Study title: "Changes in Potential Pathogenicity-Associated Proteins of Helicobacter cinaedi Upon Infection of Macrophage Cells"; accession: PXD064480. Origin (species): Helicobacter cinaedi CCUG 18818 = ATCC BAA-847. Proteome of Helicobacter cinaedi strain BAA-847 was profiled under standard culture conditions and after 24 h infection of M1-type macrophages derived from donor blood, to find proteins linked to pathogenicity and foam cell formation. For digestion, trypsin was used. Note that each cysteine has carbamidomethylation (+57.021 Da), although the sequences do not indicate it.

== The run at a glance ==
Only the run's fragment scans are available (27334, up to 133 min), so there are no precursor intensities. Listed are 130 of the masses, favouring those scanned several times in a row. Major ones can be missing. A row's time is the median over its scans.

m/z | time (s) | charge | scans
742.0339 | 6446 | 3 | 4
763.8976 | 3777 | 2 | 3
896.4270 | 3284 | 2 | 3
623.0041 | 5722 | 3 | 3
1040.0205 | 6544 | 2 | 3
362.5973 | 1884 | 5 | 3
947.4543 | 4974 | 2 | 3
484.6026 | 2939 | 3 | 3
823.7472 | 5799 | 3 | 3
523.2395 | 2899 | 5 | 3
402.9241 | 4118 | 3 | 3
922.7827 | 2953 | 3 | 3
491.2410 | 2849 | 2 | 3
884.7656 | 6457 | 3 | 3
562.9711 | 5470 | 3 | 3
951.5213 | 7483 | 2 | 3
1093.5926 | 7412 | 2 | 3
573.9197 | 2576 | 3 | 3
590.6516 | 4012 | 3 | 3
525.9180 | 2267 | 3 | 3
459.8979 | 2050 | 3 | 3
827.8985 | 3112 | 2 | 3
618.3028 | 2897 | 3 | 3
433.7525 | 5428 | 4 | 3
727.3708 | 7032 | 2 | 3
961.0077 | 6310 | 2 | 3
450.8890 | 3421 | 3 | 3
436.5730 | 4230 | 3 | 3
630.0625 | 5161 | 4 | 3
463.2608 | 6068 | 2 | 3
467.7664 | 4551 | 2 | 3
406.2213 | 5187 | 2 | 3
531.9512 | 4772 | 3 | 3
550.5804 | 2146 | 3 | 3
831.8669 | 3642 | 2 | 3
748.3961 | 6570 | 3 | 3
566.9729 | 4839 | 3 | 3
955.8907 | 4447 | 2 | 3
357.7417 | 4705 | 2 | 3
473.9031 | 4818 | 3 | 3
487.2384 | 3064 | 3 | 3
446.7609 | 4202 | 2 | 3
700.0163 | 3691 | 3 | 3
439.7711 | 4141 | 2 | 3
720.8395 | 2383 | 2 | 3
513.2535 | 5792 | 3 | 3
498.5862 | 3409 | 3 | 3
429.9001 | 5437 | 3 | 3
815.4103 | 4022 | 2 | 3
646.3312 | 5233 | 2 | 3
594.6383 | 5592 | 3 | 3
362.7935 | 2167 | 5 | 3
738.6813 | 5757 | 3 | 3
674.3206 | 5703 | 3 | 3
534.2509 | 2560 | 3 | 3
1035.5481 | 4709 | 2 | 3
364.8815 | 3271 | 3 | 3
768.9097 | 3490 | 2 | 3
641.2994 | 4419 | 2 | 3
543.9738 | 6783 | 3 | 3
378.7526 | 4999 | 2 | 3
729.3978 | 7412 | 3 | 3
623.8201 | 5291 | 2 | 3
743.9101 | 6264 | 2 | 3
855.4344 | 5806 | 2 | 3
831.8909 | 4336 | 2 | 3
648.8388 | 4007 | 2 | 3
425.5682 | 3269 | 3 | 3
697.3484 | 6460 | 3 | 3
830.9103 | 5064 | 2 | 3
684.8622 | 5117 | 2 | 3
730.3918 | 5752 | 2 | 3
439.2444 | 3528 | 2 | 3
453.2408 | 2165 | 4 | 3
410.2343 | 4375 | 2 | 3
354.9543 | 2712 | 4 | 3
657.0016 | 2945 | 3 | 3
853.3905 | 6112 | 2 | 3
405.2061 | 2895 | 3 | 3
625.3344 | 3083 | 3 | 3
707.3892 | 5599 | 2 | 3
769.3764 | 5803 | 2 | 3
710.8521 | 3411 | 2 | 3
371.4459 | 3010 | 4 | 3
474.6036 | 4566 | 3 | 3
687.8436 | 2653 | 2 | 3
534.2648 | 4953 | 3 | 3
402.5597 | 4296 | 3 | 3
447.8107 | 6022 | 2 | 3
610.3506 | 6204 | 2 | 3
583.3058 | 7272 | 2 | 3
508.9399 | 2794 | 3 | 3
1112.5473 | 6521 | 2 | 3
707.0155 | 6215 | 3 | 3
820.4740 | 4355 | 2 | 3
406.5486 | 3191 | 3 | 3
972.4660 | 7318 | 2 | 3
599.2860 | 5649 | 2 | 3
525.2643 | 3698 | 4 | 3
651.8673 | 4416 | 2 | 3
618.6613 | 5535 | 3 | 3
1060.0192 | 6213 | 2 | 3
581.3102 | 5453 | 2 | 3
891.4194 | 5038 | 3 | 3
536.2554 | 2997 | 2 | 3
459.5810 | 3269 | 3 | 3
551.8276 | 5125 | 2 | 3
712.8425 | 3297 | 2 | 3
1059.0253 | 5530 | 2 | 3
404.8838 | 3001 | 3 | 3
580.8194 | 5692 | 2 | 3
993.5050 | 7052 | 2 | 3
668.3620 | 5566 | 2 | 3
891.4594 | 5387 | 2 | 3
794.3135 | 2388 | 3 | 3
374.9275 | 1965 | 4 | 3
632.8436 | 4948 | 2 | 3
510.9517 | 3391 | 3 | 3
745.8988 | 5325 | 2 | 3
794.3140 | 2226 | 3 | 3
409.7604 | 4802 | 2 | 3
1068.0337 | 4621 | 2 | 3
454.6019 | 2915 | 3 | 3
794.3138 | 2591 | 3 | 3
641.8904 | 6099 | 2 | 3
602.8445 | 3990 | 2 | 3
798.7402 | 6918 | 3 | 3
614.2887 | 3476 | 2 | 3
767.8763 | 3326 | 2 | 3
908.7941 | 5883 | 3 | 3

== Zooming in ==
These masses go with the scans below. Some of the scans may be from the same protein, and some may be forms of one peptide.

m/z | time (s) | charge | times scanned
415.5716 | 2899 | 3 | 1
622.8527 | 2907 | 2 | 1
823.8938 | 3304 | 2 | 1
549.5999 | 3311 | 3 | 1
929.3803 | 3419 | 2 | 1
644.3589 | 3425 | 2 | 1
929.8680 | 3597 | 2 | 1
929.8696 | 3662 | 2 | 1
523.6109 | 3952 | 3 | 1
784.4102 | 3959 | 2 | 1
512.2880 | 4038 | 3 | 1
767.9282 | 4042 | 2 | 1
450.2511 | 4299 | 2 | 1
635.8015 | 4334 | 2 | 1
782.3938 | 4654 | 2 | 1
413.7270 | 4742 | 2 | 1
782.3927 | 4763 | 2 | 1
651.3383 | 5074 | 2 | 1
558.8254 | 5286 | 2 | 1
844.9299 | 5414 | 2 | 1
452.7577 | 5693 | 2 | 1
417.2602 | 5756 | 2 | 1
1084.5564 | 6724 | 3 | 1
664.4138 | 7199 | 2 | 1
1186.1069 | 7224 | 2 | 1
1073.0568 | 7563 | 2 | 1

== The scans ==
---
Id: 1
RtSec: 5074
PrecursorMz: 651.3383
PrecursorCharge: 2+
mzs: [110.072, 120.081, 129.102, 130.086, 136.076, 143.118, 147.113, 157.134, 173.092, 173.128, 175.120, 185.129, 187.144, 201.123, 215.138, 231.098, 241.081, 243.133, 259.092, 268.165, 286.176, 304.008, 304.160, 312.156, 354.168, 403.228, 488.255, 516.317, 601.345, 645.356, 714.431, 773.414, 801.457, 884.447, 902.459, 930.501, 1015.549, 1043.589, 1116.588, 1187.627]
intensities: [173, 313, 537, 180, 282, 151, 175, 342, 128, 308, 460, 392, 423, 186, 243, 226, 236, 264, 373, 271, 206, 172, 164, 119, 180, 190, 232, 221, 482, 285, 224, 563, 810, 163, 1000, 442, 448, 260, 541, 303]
Interpreted peaks:
175.120	y(1) +R
488.255	y(4) +NAQ
601.345	y(5) +L
714.431	y(6) +I
801.457	y(7) +S
930.501	y(8) +E
1043.589	y(9) +L
259.092	b(2) +EE
241.081	b(2)-H2O
354.168	b(3)-H2O
231.098	a(2)
Interpretation: EELESILNAQR
Certainty: 0.99
Next best: none found
Further peaks fit a co-eluting peptide: IATLEQELVER/2 at m/z 650.86, with b(2) 185.129, b(3) 286.176, y(2) 304.160, y(3) 403.228, y(4) 516.317, y(5) 645.356, y(6) 773.414, y(7) 902.459, y(8) 1015.549, y(9) 1116.588, y(10) 1187.627

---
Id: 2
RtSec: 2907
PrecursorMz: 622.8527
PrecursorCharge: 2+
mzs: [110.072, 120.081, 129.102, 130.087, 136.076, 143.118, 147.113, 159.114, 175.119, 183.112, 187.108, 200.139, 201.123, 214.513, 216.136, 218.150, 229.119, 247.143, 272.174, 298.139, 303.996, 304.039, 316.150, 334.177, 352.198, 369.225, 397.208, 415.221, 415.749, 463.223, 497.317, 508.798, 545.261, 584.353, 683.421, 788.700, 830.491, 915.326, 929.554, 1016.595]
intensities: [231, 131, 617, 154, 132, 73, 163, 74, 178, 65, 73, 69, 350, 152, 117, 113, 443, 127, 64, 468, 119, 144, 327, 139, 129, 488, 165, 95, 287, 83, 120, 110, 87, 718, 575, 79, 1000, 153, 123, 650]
Interpreted peaks:
175.119	y(1) +R
272.174	y(2) +P
369.225	y(3) +P
497.317	y(4) +K
584.353	y(5) +S
683.421	y(6) +V
830.491	y(7) +F
415.749	y(7)^2
929.554	y(8) +V
1016.595	y(9) +S
508.798	y(9)^2
229.119	b(2) +VE
316.150	b(3) +S
415.221	b(4) +V
352.198	y(3)-NH3
298.139	b(3)-H2O
397.208	b(4)-H2O
201.123	a(2)
159.114	int SV-CO
187.108	int SV
216.136	int SK
247.143	int VF
334.177	int SVF
463.223	int ESVF
120.081	immonium F
Interpretation: VESVFVSKPPR
Certainty: 0.99
Next best: none found

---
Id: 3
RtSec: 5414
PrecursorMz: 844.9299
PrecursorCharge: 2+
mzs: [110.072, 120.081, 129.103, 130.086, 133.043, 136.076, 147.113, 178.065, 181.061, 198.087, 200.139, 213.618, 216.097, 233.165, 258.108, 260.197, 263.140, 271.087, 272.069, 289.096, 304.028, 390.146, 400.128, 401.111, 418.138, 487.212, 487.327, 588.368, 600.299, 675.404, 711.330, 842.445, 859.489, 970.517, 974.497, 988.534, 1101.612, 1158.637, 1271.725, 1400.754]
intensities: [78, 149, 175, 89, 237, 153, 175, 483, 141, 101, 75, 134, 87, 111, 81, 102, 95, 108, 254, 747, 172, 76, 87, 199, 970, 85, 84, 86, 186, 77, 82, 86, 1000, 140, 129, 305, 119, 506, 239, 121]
Interpreted peaks:
147.113	y(1) +K
260.197	y(2) +L
487.327	y(4) +NL
588.368	y(5) +T
675.404	y(6) +S
859.489	y(8) +PS
988.534	y(9) +E
1101.612	y(10) +L
1158.637	y(11) +G
1271.725	y(12) +L
1400.754	y(13) +E
289.096	b(2) +CQ
418.138	b(3) +E
129.103	y(1)-H2O
130.086	y(1)-NH3
970.517	y(9)-H2O
271.087	b(2)-H2O
272.069	b(2)-NH3
400.128	b(3)-H2O
401.111	b(3)-NH3
133.043	a(1)
390.146	a(3)
198.087	int TN-H2O
216.097	int TN
258.108	int QE
487.212	int PSSTN
600.299	int PSSTNL
Interpretation: CQELGLEPSSTNLLK
Certainty: 0.99
Next best: none found

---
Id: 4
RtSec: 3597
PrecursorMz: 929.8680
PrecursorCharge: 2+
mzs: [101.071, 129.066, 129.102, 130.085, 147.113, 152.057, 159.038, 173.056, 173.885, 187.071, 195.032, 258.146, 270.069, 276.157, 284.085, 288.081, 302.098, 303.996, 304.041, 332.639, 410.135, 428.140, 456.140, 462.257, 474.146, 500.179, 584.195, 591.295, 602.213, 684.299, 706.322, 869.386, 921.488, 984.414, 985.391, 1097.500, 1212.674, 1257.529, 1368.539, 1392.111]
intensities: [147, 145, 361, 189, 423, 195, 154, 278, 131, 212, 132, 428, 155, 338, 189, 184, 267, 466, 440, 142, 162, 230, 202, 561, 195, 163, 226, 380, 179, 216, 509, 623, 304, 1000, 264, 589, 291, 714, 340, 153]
Interpreted peaks:
147.113	y(1) +K
276.157	y(2) +E
462.257	y(4) +SV
591.295	y(5) +E
706.322	y(6) +D
869.386	y(7) +Y
984.414	y(8) +D
1097.500	y(9) +L
1257.529	y(10) +C
173.056	b(2) +GD
288.081	b(3) +N[Deamidated]
474.146	b(5) +GE
129.102	y(1)-H2O
130.085	y(1)-NH3
258.146	y(2)-H2O
684.299	y(11)-H2O^2
270.069	b(3)-H2O
456.140	b(5)-H2O
584.195	b(6)-H2O
187.071	int GE
284.085	int N[Deamidated]GE-H2O
302.098	int N[Deamidated]GE
101.071	immonium Q
Interpretation: GDN[Deamidated]GEQCLDYDESVEK
Certainty: 0.98
Next best: none found

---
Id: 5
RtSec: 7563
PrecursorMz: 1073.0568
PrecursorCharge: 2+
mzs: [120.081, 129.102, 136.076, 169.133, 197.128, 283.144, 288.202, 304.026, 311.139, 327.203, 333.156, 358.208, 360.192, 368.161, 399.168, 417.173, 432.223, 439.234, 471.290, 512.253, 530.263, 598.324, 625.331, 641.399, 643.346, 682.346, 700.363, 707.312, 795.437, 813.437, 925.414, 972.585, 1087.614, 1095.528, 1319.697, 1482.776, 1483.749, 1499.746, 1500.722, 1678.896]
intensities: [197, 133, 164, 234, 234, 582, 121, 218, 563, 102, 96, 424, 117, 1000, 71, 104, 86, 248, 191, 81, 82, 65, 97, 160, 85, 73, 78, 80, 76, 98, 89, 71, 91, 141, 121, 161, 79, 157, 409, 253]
Interpreted peaks:
358.208	y(3) +PNK
471.290	y(4) +L
641.399	y(6) +GI
972.585	y(9) +FAL
1087.614	y(10) +D
1319.697	y(12) +TM
1482.776	y(13) +Y
1678.896	y(15) +PV
311.139	b(2) +FY
368.161	b(3) +G
129.102	y(1)-H2O
283.144	a(2)
169.133	int VP-CO
197.128	int VP
360.192	int PVY
120.081	immonium F
136.076	immonium Y
Interpretation: FYGVPVYTMDFALGILPNK
Certainty: 0.99
Next best: none found

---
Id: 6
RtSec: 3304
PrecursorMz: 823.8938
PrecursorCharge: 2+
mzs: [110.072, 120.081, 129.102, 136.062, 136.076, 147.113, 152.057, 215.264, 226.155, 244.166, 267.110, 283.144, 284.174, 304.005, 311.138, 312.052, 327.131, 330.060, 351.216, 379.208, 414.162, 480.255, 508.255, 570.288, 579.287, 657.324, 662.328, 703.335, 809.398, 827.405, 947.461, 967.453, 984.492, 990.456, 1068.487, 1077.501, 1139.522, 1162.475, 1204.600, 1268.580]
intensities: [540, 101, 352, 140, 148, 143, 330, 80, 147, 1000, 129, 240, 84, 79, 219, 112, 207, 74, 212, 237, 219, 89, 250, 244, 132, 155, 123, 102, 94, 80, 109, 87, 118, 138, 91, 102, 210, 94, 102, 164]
Interpreted peaks:
147.113	y(1) +K
244.166	y(2) +P
570.288	y(5) +PND
657.324	y(6) +S
967.453	y(8) +FY
1068.487	y(9) +T
1139.522	y(10) +A
1268.580	y(11) +E
379.208	b(4)
508.255	b(5) +E
579.287	b(6) +A
827.405	b(8) +TF
990.456	b(9) +Y
1077.501	b(10) +S
129.102	y(1)-H2O
226.155	y(2)-H2O
662.328	b(7)-H2O
809.398	b(8)-H2O
351.216	a(4)
480.255	a(5)
267.110	int HE
283.144	int FY-CO
311.138	int FY
327.131	int PND
414.162	int SPND
110.072	immonium H
120.081	immonium F
136.076	immonium Y
Interpretation: GALHEATFYSPNDPK
Certainty: 0.99
Next best: none found

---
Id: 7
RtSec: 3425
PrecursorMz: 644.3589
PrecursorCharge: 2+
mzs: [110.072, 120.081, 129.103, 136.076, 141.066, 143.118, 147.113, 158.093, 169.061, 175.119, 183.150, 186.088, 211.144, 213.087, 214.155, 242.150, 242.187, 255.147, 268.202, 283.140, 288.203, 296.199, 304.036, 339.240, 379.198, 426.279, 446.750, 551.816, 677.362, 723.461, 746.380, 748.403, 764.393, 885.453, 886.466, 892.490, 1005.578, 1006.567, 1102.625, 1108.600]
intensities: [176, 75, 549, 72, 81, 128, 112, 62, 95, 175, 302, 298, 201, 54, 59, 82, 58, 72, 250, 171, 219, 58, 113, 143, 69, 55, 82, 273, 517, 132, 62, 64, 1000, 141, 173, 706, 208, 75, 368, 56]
Interpreted peaks:
175.119	y(1) +R
288.203	y(2) +L
677.362	y(5) +PYE
764.393	y(6) +S
892.490	y(7) +K
446.750	y(7)^2
1005.578	y(8) +L
1102.625	y(9) +P
551.816	y(9)^2
186.088	b(2) +AN
283.140	b(3) +P
746.380	y(6)-H2O
169.061	b(2)-NH3
379.198	b(4)-NH3
158.093	a(2)
255.147	a(3)
183.150	int PL-CO
211.144	int PL
242.187	int LK
339.240	int PLK
136.076	immonium Y
Interpretation: ANPLKSPYELR
Certainty: 0.99
Next best: none found

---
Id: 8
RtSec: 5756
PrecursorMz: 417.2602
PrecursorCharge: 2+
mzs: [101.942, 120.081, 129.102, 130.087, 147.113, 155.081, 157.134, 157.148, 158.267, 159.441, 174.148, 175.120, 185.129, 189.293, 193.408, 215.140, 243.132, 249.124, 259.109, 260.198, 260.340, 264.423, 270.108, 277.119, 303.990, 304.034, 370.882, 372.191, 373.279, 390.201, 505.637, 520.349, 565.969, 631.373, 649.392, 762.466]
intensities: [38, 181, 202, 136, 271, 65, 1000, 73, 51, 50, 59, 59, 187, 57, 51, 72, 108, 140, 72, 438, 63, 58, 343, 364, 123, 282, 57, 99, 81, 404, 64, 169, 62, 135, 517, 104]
Interpreted peaks:
147.113	y(1) +K
260.198	y(2) +L
373.279	y(3) +L
520.349	y(4) +F
649.392	y(5) +E
762.466	y(6) +L
185.129	b(2) +AL
129.102	y(1)-H2O
130.087	y(1)-NH3
631.373	y(5)-H2O
157.134	a(2)
215.140	int LE-CO
243.132	int LE
249.124	int EF-CO
259.109	int EF-H2O
277.119	int EF
372.191	int LEF-H2O
390.201	int LEF
120.081	immonium F
Interpretation: ALEFLLK
Certainty: 0.99
Next best: none found

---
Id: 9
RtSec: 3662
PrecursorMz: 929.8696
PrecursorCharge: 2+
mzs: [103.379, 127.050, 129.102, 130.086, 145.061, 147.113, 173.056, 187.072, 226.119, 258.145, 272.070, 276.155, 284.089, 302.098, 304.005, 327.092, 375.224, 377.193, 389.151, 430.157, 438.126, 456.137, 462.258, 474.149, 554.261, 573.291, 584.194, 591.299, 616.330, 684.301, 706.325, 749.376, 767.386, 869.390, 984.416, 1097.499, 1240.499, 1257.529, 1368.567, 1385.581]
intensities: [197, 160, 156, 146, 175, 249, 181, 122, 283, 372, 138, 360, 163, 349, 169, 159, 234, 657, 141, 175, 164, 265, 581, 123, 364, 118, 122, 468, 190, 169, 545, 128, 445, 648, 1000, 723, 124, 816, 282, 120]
Same precursor as scan 4. Recurring here: scan 4's y(2), y(4), y(5), y(6), y(7), y(8), y(9) and y(10).
Interpreted peaks:
147.113	y(1) +K
276.155	y(2) +E
375.224	y(3) +V
462.258	y(4) +S
591.299	y(5) +E
706.325	y(6) +D
869.390	y(7) +Y
984.416	y(8) +D
1097.499	y(9) +L
1257.529	y(10) +C
1385.581	y(11) +Q
173.056	b(2) +GD
474.149	b(5) +N[Deamidated]GE
129.102	y(1)-H2O
130.086	y(1)-NH3
258.145	y(2)-H2O
573.291	y(5)-H2O
1240.499	y(10)-NH3
1368.567	y(11)-NH3
327.092	b(4)-H2O
456.137	b(5)-H2O
584.194	b(6)-H2O
145.061	a(2)
187.072	int GE
284.089	int N[Deamidated]GE-H2O
302.098	int N[Deamidated]GE
389.151	int CLD
430.157	int N[Deamidated]GEQ
Interpretation: GDN[Deamidated]GEQCLDYDESVEK
Certainty: 0.95
Next best: none found

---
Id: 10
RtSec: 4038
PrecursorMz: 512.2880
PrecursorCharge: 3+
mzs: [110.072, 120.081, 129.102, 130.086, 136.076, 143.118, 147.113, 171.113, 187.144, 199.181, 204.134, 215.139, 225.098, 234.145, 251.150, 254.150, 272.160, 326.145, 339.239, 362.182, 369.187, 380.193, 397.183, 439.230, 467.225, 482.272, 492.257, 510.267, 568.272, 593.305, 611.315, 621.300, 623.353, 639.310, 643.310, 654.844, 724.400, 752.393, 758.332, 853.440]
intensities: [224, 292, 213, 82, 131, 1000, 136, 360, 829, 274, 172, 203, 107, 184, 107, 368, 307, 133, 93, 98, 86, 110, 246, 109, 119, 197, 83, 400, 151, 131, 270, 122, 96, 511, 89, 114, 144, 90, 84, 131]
Interpreted peaks:
147.113	y(1) +K
204.134	y(2) +G
654.844	y(12)^2
129.102	y(1)-H2O
130.086	y(1)-NH3
199.181	a(2)
120.081	immonium F
Interpretation: LLFSNATKEEVVGK
Certainty: 0.60
Next best: none found

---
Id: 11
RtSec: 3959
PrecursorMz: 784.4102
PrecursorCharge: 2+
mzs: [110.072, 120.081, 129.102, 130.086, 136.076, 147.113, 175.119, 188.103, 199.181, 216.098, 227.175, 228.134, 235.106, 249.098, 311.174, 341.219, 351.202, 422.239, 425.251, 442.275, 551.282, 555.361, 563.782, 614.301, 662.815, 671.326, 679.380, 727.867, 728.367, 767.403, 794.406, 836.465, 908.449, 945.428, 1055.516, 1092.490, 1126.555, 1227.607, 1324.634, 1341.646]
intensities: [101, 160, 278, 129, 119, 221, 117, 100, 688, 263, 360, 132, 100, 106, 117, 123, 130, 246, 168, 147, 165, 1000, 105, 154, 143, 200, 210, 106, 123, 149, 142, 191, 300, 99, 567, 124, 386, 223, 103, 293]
Interpreted peaks:
147.113	y(1) +K
351.202	y(3) +GF
422.239	y(4) +A
551.282	y(5) +E
679.380	y(6) +K
794.406	y(7) +D
908.449	y(8) +N
1055.516	y(9) +F
1126.555	y(10) +A
563.782	y(10)^2
1227.607	y(11) +T
614.301	y(11)^2
1341.646	y(12) +N
671.326	y(12)^2
727.867	y(13)^2 +L
227.175	b(2) +IL
341.219	b(3) +N
129.102	y(1)-H2O
130.086	y(1)-NH3
1324.634	y(12)-NH3
662.815	y(12)-NH3^2
199.181	a(2)
188.103	int NT-CO
216.098	int NT
228.134	int LN
120.081	immonium F
728.367	y(13)^2+i
Interpretation: ILNTAFNDKEAGFK
Certainty: 0.99
Next best: none found

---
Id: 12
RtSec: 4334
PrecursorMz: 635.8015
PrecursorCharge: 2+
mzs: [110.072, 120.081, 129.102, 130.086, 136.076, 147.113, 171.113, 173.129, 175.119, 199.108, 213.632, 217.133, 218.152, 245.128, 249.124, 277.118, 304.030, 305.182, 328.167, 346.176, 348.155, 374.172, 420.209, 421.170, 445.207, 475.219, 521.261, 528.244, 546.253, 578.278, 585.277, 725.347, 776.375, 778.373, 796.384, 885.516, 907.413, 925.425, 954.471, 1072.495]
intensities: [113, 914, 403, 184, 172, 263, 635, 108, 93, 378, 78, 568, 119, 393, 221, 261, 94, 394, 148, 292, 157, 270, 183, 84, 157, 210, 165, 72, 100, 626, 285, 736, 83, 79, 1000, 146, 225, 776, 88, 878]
Interpreted peaks:
147.113	y(1) +K
218.152	y(2) +A
305.182	y(3) +S
420.209	y(4) +D
521.261	y(5) +T
578.278	y(6) +G
725.347	y(7) +F
796.384	y(8) +A
925.425	y(9) +E
1072.495	y(10) +F
585.277	y(11)^2 +P
199.108	b(2) +TP
346.176	b(3) +F
475.219	b(4) +E
546.253	b(5) +A
129.102	y(1)-H2O
130.086	y(1)-NH3
778.373	y(8)-H2O
907.413	y(9)-H2O
328.167	b(3)-H2O
528.244	b(5)-H2O
171.113	a(2)
217.133	int PF-CO
245.128	int PF
249.124	int FE-CO
277.118	int FE
348.155	int FEA
374.172	int PFE
421.170	int FGTD
445.207	int PFEA
120.081	immonium F
Interpretation: TPFEAFGTDSAK
Certainty: 0.99
Next best: none found

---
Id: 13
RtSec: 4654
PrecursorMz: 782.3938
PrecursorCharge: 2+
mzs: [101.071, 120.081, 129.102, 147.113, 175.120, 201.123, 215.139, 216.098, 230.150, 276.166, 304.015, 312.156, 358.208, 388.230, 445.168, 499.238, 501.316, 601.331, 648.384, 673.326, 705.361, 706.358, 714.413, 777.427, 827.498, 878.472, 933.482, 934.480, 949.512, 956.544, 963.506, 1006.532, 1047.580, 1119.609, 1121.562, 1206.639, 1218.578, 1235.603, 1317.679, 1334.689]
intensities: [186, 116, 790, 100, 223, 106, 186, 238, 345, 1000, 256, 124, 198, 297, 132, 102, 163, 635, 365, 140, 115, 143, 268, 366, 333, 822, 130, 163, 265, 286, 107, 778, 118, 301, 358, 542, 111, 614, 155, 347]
Interpreted peaks:
175.120	y(1) +R
388.230	y(3) +NV
501.316	y(4) +I
648.384	y(5) +F
777.427	y(6) +E
878.472	y(7) +T
949.512	y(8) +A
1006.532	y(9) +G
1121.562	y(10) +N[Deamidated]
1235.603	y(11) +N
201.123	b(2) +IS
1218.578	y(11)-NH3
673.326	y(12)-H2O^2
312.156	b(3)-NH3
216.098	int SQ
445.168	int SQNN[Deamidated]
101.071	immonium Q
120.081	immonium F
Interpretation: ISQNN[Deamidated]GATEFINVR
Certainty: 0.99
Next best: none found

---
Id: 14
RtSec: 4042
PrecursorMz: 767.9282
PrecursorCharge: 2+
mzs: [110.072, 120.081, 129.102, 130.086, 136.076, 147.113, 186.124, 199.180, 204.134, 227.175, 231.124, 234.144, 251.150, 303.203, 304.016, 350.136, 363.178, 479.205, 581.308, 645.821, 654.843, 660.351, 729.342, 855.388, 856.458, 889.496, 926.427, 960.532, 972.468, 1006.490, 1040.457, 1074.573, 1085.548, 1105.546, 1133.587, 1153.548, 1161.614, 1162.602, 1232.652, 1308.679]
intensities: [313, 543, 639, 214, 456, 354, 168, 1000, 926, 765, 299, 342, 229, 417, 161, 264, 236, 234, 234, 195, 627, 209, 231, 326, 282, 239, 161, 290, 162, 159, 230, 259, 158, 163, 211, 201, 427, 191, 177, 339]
Interpreted peaks:
147.113	y(1) +K
204.134	y(2) +G
303.203	y(3) +V
660.351	y(6) +EEV
889.496	y(8) +TK
960.532	y(9) +A
1074.573	y(10) +N
1161.614	y(11) +S
581.308	y(11)^2
1308.679	y(12) +F
654.843	y(12)^2
227.175	b(2) +LL
1133.587	b(10)
1232.652	b(11) +V
129.102	y(1)-H2O
130.086	y(1)-NH3
186.124	y(2)-H2O
199.180	a(2)
120.081	immonium F
Interpretation: LLFSNATKEEVVGK
Certainty: 0.99
Next best: none found

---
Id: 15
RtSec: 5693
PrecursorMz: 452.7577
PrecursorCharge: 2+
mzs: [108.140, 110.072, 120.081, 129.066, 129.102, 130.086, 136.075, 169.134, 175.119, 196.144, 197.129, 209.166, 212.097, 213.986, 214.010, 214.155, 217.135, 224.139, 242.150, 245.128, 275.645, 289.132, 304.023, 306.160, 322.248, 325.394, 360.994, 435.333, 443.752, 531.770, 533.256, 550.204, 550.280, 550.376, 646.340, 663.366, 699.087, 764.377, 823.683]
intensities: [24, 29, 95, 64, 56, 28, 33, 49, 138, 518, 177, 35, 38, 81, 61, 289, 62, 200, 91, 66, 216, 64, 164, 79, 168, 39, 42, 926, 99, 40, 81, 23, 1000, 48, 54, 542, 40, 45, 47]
Interpreted peaks:
175.119	y(1) +R
306.160	y(2) +M
550.280	y(4) +PF
275.645	y(4)^2
663.366	y(5) +L
242.150	b(2) +QI
289.132	y(2)-NH3
533.256	y(4)-NH3
646.340	y(5)-NH3
224.139	b(2)-H2O
214.155	a(2)
443.752	precursor-H2O^2
217.135	int PF-CO
245.128	int PF
120.081	immonium F
Interpretation: QILPFMR
Certainty: 0.99
Next best: none found

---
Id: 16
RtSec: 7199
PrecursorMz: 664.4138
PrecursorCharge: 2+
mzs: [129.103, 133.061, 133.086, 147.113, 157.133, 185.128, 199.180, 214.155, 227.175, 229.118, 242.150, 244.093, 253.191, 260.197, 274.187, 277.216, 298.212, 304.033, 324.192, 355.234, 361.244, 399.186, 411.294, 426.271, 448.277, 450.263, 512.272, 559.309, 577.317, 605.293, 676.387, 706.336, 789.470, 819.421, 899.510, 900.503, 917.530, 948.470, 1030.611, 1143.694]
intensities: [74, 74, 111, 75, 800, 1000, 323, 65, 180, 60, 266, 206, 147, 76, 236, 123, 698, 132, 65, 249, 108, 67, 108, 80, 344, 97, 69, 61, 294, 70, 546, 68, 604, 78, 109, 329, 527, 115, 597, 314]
Interpreted peaks:
147.113	y(1) +K
260.197	y(2) +L
361.244	y(3) +T
448.277	y(4) +S
577.317	y(5) +E
676.387	y(6) +V
789.470	y(7) +I
917.530	y(8) +Q
1030.611	y(9) +L
1143.694	y(10) +I
185.128	b(2) +AI
298.212	b(3) +I
411.294	b(4) +L
129.103	y(1)-H2O
559.309	y(5)-H2O
899.510	y(8)-H2O
900.503	y(8)-NH3
450.263	y(8)-H2O^2
157.133	a(2)
199.180	int II-CO
214.155	int LQ-CO
227.175	int II
229.118	int VE
242.150	int LQ
355.234	int ILQ
Interpretation: AIILQIVESTLK
Certainty: 0.99
Next best: none found

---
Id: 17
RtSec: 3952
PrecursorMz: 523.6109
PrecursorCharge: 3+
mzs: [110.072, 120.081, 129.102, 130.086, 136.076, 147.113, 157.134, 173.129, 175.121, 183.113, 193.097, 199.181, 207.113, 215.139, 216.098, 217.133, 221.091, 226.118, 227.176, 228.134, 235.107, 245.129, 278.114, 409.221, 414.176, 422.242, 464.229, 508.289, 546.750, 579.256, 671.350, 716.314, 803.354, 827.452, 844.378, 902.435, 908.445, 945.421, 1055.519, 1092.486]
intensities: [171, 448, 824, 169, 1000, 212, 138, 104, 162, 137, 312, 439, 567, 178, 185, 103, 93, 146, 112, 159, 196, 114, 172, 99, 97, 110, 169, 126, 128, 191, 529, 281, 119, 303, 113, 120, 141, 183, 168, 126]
Interpreted peaks:
147.113	y(1) +K
422.242	y(4) +AGF
908.445	y(8)
1055.519	y(9) +F
227.176	b(2) +IL
129.102	y(1)-H2O
130.086	y(1)-NH3
199.181	a(2)
120.081	immonium F
Interpretation: ILNTAFNDKEAGFK isolated at M+1
Certainty: 0.90
Next best: none found

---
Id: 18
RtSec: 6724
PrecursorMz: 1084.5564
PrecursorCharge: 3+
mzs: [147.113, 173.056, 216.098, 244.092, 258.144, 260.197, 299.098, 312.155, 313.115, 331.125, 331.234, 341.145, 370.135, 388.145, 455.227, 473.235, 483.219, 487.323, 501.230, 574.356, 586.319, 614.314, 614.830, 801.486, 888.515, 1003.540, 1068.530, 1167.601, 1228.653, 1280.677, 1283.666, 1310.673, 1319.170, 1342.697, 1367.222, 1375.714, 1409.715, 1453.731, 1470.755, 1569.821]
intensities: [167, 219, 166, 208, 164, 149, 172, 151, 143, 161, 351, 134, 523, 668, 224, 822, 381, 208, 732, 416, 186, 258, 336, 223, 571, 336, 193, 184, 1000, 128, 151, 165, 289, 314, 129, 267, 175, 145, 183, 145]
Interpreted peaks: none made
Interpretation: none found

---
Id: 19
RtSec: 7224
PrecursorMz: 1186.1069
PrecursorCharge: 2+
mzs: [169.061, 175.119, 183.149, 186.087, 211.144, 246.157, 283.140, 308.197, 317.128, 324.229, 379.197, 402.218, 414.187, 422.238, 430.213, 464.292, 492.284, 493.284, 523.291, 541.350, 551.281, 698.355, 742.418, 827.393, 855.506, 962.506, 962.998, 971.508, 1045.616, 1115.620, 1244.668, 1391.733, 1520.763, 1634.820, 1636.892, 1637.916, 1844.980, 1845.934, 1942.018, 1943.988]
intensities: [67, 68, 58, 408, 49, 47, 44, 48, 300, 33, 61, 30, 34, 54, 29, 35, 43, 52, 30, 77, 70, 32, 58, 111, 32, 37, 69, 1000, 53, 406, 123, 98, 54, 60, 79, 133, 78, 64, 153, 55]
Interpreted peaks:
175.119	y(1) +R
246.157	y(2) +A
541.350	y(5) +PVV
742.418	y(7) +SN
855.506	y(8) +L
1115.620	y(10) +PY
1244.668	y(11) +E
1391.733	y(12) +F
1520.763	y(13) +E
1634.820	y(14) +N
1942.018	y(17) +PPL
971.508	y(17)^2
186.087	b(2) +GQ
317.128	b(3) +M
430.213	b(4) +L
962.506	y(17)-H2O^2
962.998	y(17)-NH3^2
169.061	b(2)-NH3
402.218	a(4)
183.149	int LP-CO
211.144	int LP
308.197	int LPP
422.238	int PPLN
551.281	int PPLNE
698.355	int PPLNEF
Interpretation: GQMLPPLNEFEPYLSNPVVAR
Certainty: 0.99
Next best: none found

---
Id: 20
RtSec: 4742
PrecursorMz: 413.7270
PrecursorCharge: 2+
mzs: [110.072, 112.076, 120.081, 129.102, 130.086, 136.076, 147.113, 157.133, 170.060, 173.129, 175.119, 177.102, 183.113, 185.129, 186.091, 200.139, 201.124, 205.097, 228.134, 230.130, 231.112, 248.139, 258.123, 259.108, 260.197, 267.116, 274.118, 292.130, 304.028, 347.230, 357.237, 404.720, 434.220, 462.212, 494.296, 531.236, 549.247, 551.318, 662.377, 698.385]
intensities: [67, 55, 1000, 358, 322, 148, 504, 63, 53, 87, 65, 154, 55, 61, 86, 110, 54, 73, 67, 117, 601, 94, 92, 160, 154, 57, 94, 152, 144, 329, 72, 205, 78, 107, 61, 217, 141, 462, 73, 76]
Interpreted peaks:
147.113	y(1) +K
260.197	y(2) +L
347.230	y(3) +S
494.296	y(4) +F
551.318	y(5) +G
698.385	y(6) +F
129.102	y(1)-H2O
130.086	y(1)-NH3
258.123	b(2)-H2O
259.108	b(2)-NH3
462.212	b(4)-H2O
549.247	b(5)-H2O
248.139	a(2)
404.720	precursor-H2O^2
173.129	int SL-CO
177.102	int FG-CO
183.113	int SL-H2O
201.124	int SL
205.097	int FG
274.118	int GFS-H2O
292.130	int GFS
120.081	immonium F
Interpretation: QFGFSLK
Certainty: 0.99
Next best: none found

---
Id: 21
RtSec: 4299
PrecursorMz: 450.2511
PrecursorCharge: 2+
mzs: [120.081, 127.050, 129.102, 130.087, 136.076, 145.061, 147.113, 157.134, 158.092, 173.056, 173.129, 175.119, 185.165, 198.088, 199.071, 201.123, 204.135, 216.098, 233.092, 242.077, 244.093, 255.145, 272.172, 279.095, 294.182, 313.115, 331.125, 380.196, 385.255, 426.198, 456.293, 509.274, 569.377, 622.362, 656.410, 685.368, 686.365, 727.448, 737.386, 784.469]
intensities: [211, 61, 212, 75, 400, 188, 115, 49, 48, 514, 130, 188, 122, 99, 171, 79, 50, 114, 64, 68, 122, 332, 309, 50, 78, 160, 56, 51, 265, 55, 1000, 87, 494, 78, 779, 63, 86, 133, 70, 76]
Interpreted peaks:
175.119	y(1) +R
272.172	y(2) +P
385.255	y(3) +L
456.293	y(4) +A
569.377	y(5) +L
656.410	y(6) +S
727.448	y(7) +A
784.469	y(8) +G
173.056	b(2) +N[Deamidated]G
244.093	b(3) +A
331.125	b(4) +S
158.092	y(1)-NH3
255.145	y(2)-NH3
313.115	b(4)-H2O
426.198	b(5)-H2O
145.061	a(2)
216.098	a(3)
173.129	int SL-CO
201.123	int SL
Interpretation: N[Deamidated]GASLALPR
Certainty: 0.99
Next best: none found

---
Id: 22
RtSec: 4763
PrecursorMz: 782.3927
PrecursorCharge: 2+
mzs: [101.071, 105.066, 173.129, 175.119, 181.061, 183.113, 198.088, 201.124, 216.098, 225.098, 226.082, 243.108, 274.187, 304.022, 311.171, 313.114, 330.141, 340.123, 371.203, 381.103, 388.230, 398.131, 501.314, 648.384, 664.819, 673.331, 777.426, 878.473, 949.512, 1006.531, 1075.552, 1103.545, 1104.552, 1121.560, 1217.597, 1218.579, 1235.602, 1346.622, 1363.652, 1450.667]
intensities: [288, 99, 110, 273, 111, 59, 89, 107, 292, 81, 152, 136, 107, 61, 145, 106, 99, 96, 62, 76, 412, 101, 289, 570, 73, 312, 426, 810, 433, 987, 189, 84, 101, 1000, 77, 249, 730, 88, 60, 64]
Same precursor as scan 13, but 2 min later. Recurring here: scan 13's y(4), y(5), y(6), y(7), y(8), y(9), y(10) and y(11).
Interpreted peaks:
175.119	y(1) +R
274.187	y(2) +V
388.230	y(3) +N
501.314	y(4) +I
648.384	y(5) +F
777.426	y(6) +E
878.473	y(7) +T
949.512	y(8) +A
1006.531	y(9) +G
1121.560	y(10) +N[Deamidated]
1235.602	y(11) +N
1363.652	y(12) +Q
201.124	b(2) +IS
371.203	y(3)-NH3
1103.545	y(10)-H2O
1217.597	y(11)-H2O
1218.579	y(11)-NH3
1346.622	y(12)-NH3
673.331	y(12)-H2O^2
183.113	b(2)-H2O
311.171	b(3)-H2O
173.129	a(2)
198.088	int SQ-H2O
216.098	int SQ
243.108	int QN
330.141	int SQN
101.071	immonium Q
1104.552	y(10)-H2O+i
Interpretation: ISQNN[Deamidated]GATEFINVR
Certainty: 0.99
Next best: none found

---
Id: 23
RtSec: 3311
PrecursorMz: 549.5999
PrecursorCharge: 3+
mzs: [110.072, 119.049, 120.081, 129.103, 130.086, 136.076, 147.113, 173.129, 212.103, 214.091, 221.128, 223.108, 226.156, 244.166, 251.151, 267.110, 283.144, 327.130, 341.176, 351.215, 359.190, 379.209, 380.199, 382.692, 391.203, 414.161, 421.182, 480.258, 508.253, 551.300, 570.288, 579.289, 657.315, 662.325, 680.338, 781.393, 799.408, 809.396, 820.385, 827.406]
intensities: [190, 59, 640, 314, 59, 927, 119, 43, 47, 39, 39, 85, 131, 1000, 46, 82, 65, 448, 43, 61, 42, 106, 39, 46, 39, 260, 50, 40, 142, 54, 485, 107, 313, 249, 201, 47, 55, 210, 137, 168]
Same neutral mass as scan 6, in a different charge state and at about the same time. Shared peaks include scan 6's b(4), b(5), b(6), b(8), y(1), y(2), y(5) and y(6).
Interpreted peaks:
147.113	y(1) +K
244.166	y(2) +P
359.190	y(3) +D
570.288	y(5) +PN
657.315	y(6) +S
820.385	y(7) +Y
379.209	b(4)
508.253	b(5) +E
579.289	b(6) +A
680.338	b(7) +T
827.406	b(8) +F
129.103	y(1)-H2O
130.086	y(1)-NH3
226.156	y(2)-H2O
662.325	b(7)-H2O
809.396	b(8)-H2O
351.215	a(4)
480.258	a(5)
799.408	a(8)
212.103	int PN
251.151	int LH
267.110	int HE
327.130	int PND
414.161	int SPND
110.072	immonium H
120.081	immonium F
136.076	immonium Y
Interpretation: GALHEATFYSPNDPK
Certainty: 0.99
Next best: none found

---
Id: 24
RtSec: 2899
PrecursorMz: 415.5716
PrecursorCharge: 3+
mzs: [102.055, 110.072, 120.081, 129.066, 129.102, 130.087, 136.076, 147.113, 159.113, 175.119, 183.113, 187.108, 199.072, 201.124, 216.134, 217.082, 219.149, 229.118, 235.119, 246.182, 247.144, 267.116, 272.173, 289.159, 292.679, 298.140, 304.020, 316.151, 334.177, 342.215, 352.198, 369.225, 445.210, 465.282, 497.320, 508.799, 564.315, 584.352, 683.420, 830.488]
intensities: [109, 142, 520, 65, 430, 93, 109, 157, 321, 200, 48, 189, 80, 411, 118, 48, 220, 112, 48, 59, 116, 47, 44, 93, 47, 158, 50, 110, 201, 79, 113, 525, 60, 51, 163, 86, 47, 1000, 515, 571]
The same neutral mass as scan 2, at another charge and at about the same time. The peaks in common include that scan's y(1), y(2), y(3), y(4), y(5), y(6), y(7) and y(9)^2.
Interpreted peaks:
175.119	y(1) +R
272.173	y(2) +P
369.225	y(3) +P
497.320	y(4) +K
584.352	y(5) +S
292.679	y(5)^2
683.420	y(6) +V
342.215	y(6)^2
830.488	y(7) +F
465.282	y(8)^2 +V
508.799	y(9)^2 +S
229.118	b(2) +VE
316.151	b(3) +S
352.198	y(3)-NH3
564.315	y(10)-H2O^2
298.140	b(3)-H2O
201.124	a(2)
159.113	int SV-CO
187.108	int SV
199.072	int ES-H2O
216.134	int SK
217.082	int ES
219.149	int VF-CO
247.144	int VF
334.177	int SVF
102.055	immonium E
120.081	immonium F
Interpretation: VESVFVSKPPR
Certainty: 0.99
Next best: none found

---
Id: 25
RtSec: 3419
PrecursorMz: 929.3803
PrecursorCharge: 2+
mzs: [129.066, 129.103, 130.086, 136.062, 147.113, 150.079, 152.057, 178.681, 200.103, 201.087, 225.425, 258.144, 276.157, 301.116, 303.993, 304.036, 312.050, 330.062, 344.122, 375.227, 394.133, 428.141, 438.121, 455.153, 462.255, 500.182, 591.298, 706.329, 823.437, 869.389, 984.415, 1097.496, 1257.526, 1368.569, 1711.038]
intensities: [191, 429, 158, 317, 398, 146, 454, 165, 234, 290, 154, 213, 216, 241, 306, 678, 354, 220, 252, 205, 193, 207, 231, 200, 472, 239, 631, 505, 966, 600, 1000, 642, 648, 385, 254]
Relative to scan 4, the neutral mass is about 0.98 Da lighter. Recurring here: scan 4's y(2), y(4), y(5), y(6), y(7), y(8), y(9) and y(10).
Interpreted peaks:
147.113	y(1) +K
276.157	y(2) +E
375.227	y(3) +V
462.255	y(4) +S
591.298	y(5) +E
706.329	y(6) +D
869.389	y(7) +Y
984.415	y(8) +D
1097.496	y(9) +L
1257.526	y(10) +C
344.122	b(4)
129.103	y(1)-H2O
130.086	y(1)-NH3
258.144	y(2)-H2O
1368.569	y(11)-NH3
455.153	b(5)-H2O
301.116	int NGE
Interpretation: GDNGEQCLDYDESVEK
Certainty: 0.99
Next best: none found

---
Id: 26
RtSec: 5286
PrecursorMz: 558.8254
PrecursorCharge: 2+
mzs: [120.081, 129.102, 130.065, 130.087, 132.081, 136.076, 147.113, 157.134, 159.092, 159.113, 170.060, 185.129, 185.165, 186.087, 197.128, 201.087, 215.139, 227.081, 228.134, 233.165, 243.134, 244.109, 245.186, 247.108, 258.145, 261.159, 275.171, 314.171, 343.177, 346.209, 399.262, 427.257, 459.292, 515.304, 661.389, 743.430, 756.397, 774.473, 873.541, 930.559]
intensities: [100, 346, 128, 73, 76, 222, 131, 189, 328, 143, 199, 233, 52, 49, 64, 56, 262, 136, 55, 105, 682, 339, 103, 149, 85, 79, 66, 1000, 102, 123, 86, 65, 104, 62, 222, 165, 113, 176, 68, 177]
Interpreted peaks:
147.113	y(1) +K
275.171	y(2) +Q
346.209	y(3) +A
459.292	y(4) +L
661.389	y(6) +TT
774.473	y(7) +I
873.541	y(8) +V
930.559	y(9) +G
244.109	b(2) +WG
343.177	b(3) +V
129.102	y(1)-H2O
130.087	y(1)-NH3
258.145	y(2)-NH3
159.092	immonium W
Interpretation: WGVITTLAQK
Certainty: 0.99
Next best: none found

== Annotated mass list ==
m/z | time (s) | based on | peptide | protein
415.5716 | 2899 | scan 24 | VESVFVSKPPR | csn1
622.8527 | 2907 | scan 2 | VESVFVSKPPR | csn1
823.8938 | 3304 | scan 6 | GALHEATFYSPNDPK | csn1
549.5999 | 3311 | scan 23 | GALHEATFYSPNDPK | csn1
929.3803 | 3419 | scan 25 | GDNGEQCLDYDESVEK | csn1
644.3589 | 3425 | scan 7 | ANPLKSPYELR | csn1
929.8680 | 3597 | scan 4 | GDN[Deamidated]GEQCLDYDESVEK | csn1
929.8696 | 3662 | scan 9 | GDN[Deamidated]GEQCLDYDESVEK | csn1
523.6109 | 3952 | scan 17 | ILNTAFNDKEAGFK isolated at M+1 | csn1
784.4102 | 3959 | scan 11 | ILNTAFNDKEAGFK | csn1
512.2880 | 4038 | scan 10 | LLFSNATKEEVVGK (uncertain) | csn1, if the peptide is right
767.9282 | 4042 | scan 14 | LLFSNATKEEVVGK | csn1
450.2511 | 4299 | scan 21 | N[Deamidated]GASLALPR | csn1
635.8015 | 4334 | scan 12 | TPFEAFGTDSAK | csn1
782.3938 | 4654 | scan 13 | ISQNN[Deamidated]GATEFINVR | csn1
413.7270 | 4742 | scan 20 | QFGFSLK | csn1
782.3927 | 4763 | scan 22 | ISQNN[Deamidated]GATEFINVR | csn1
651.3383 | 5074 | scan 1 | EELESILNAQR | csn1
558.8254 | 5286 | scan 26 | WGVITTLAQK | csn1
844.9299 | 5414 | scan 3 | CQELGLEPSSTNLLK | csn1
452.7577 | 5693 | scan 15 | QILPFMR | csn1
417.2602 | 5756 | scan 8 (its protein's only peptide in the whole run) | ALEFLLK | Uncharacterized protein (A0AAI8MND2) (rests on one peptide)
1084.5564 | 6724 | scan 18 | unknown | -
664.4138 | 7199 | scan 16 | AIILQIVESTLK | csn1
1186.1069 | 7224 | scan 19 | GQMLPPLNEFEPYLSNPVVAR | csn1
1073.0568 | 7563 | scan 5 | FYGVPVYTMDFALGILPNK | csn1

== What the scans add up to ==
- Scans 1, 2, 3, 4, 5, 6, 7, 9, 11, 12, 13, 14, 15, 16, 17, 19, 20, 21, 22, 23, 24, 25 and 26: 17 peptides of CRISPR-associated endonuclease Cas9 (csn1, A0ABN0BEA2). These scans cover residues 39-47, 98-108, 183-196, 213-230, 300-311, 427-449, 462-482, 540-554, 617-638, 647-660, 799-809, 814-828, 875-893 and 970-983 of its 1023 residues. Scan 10 may belong here too.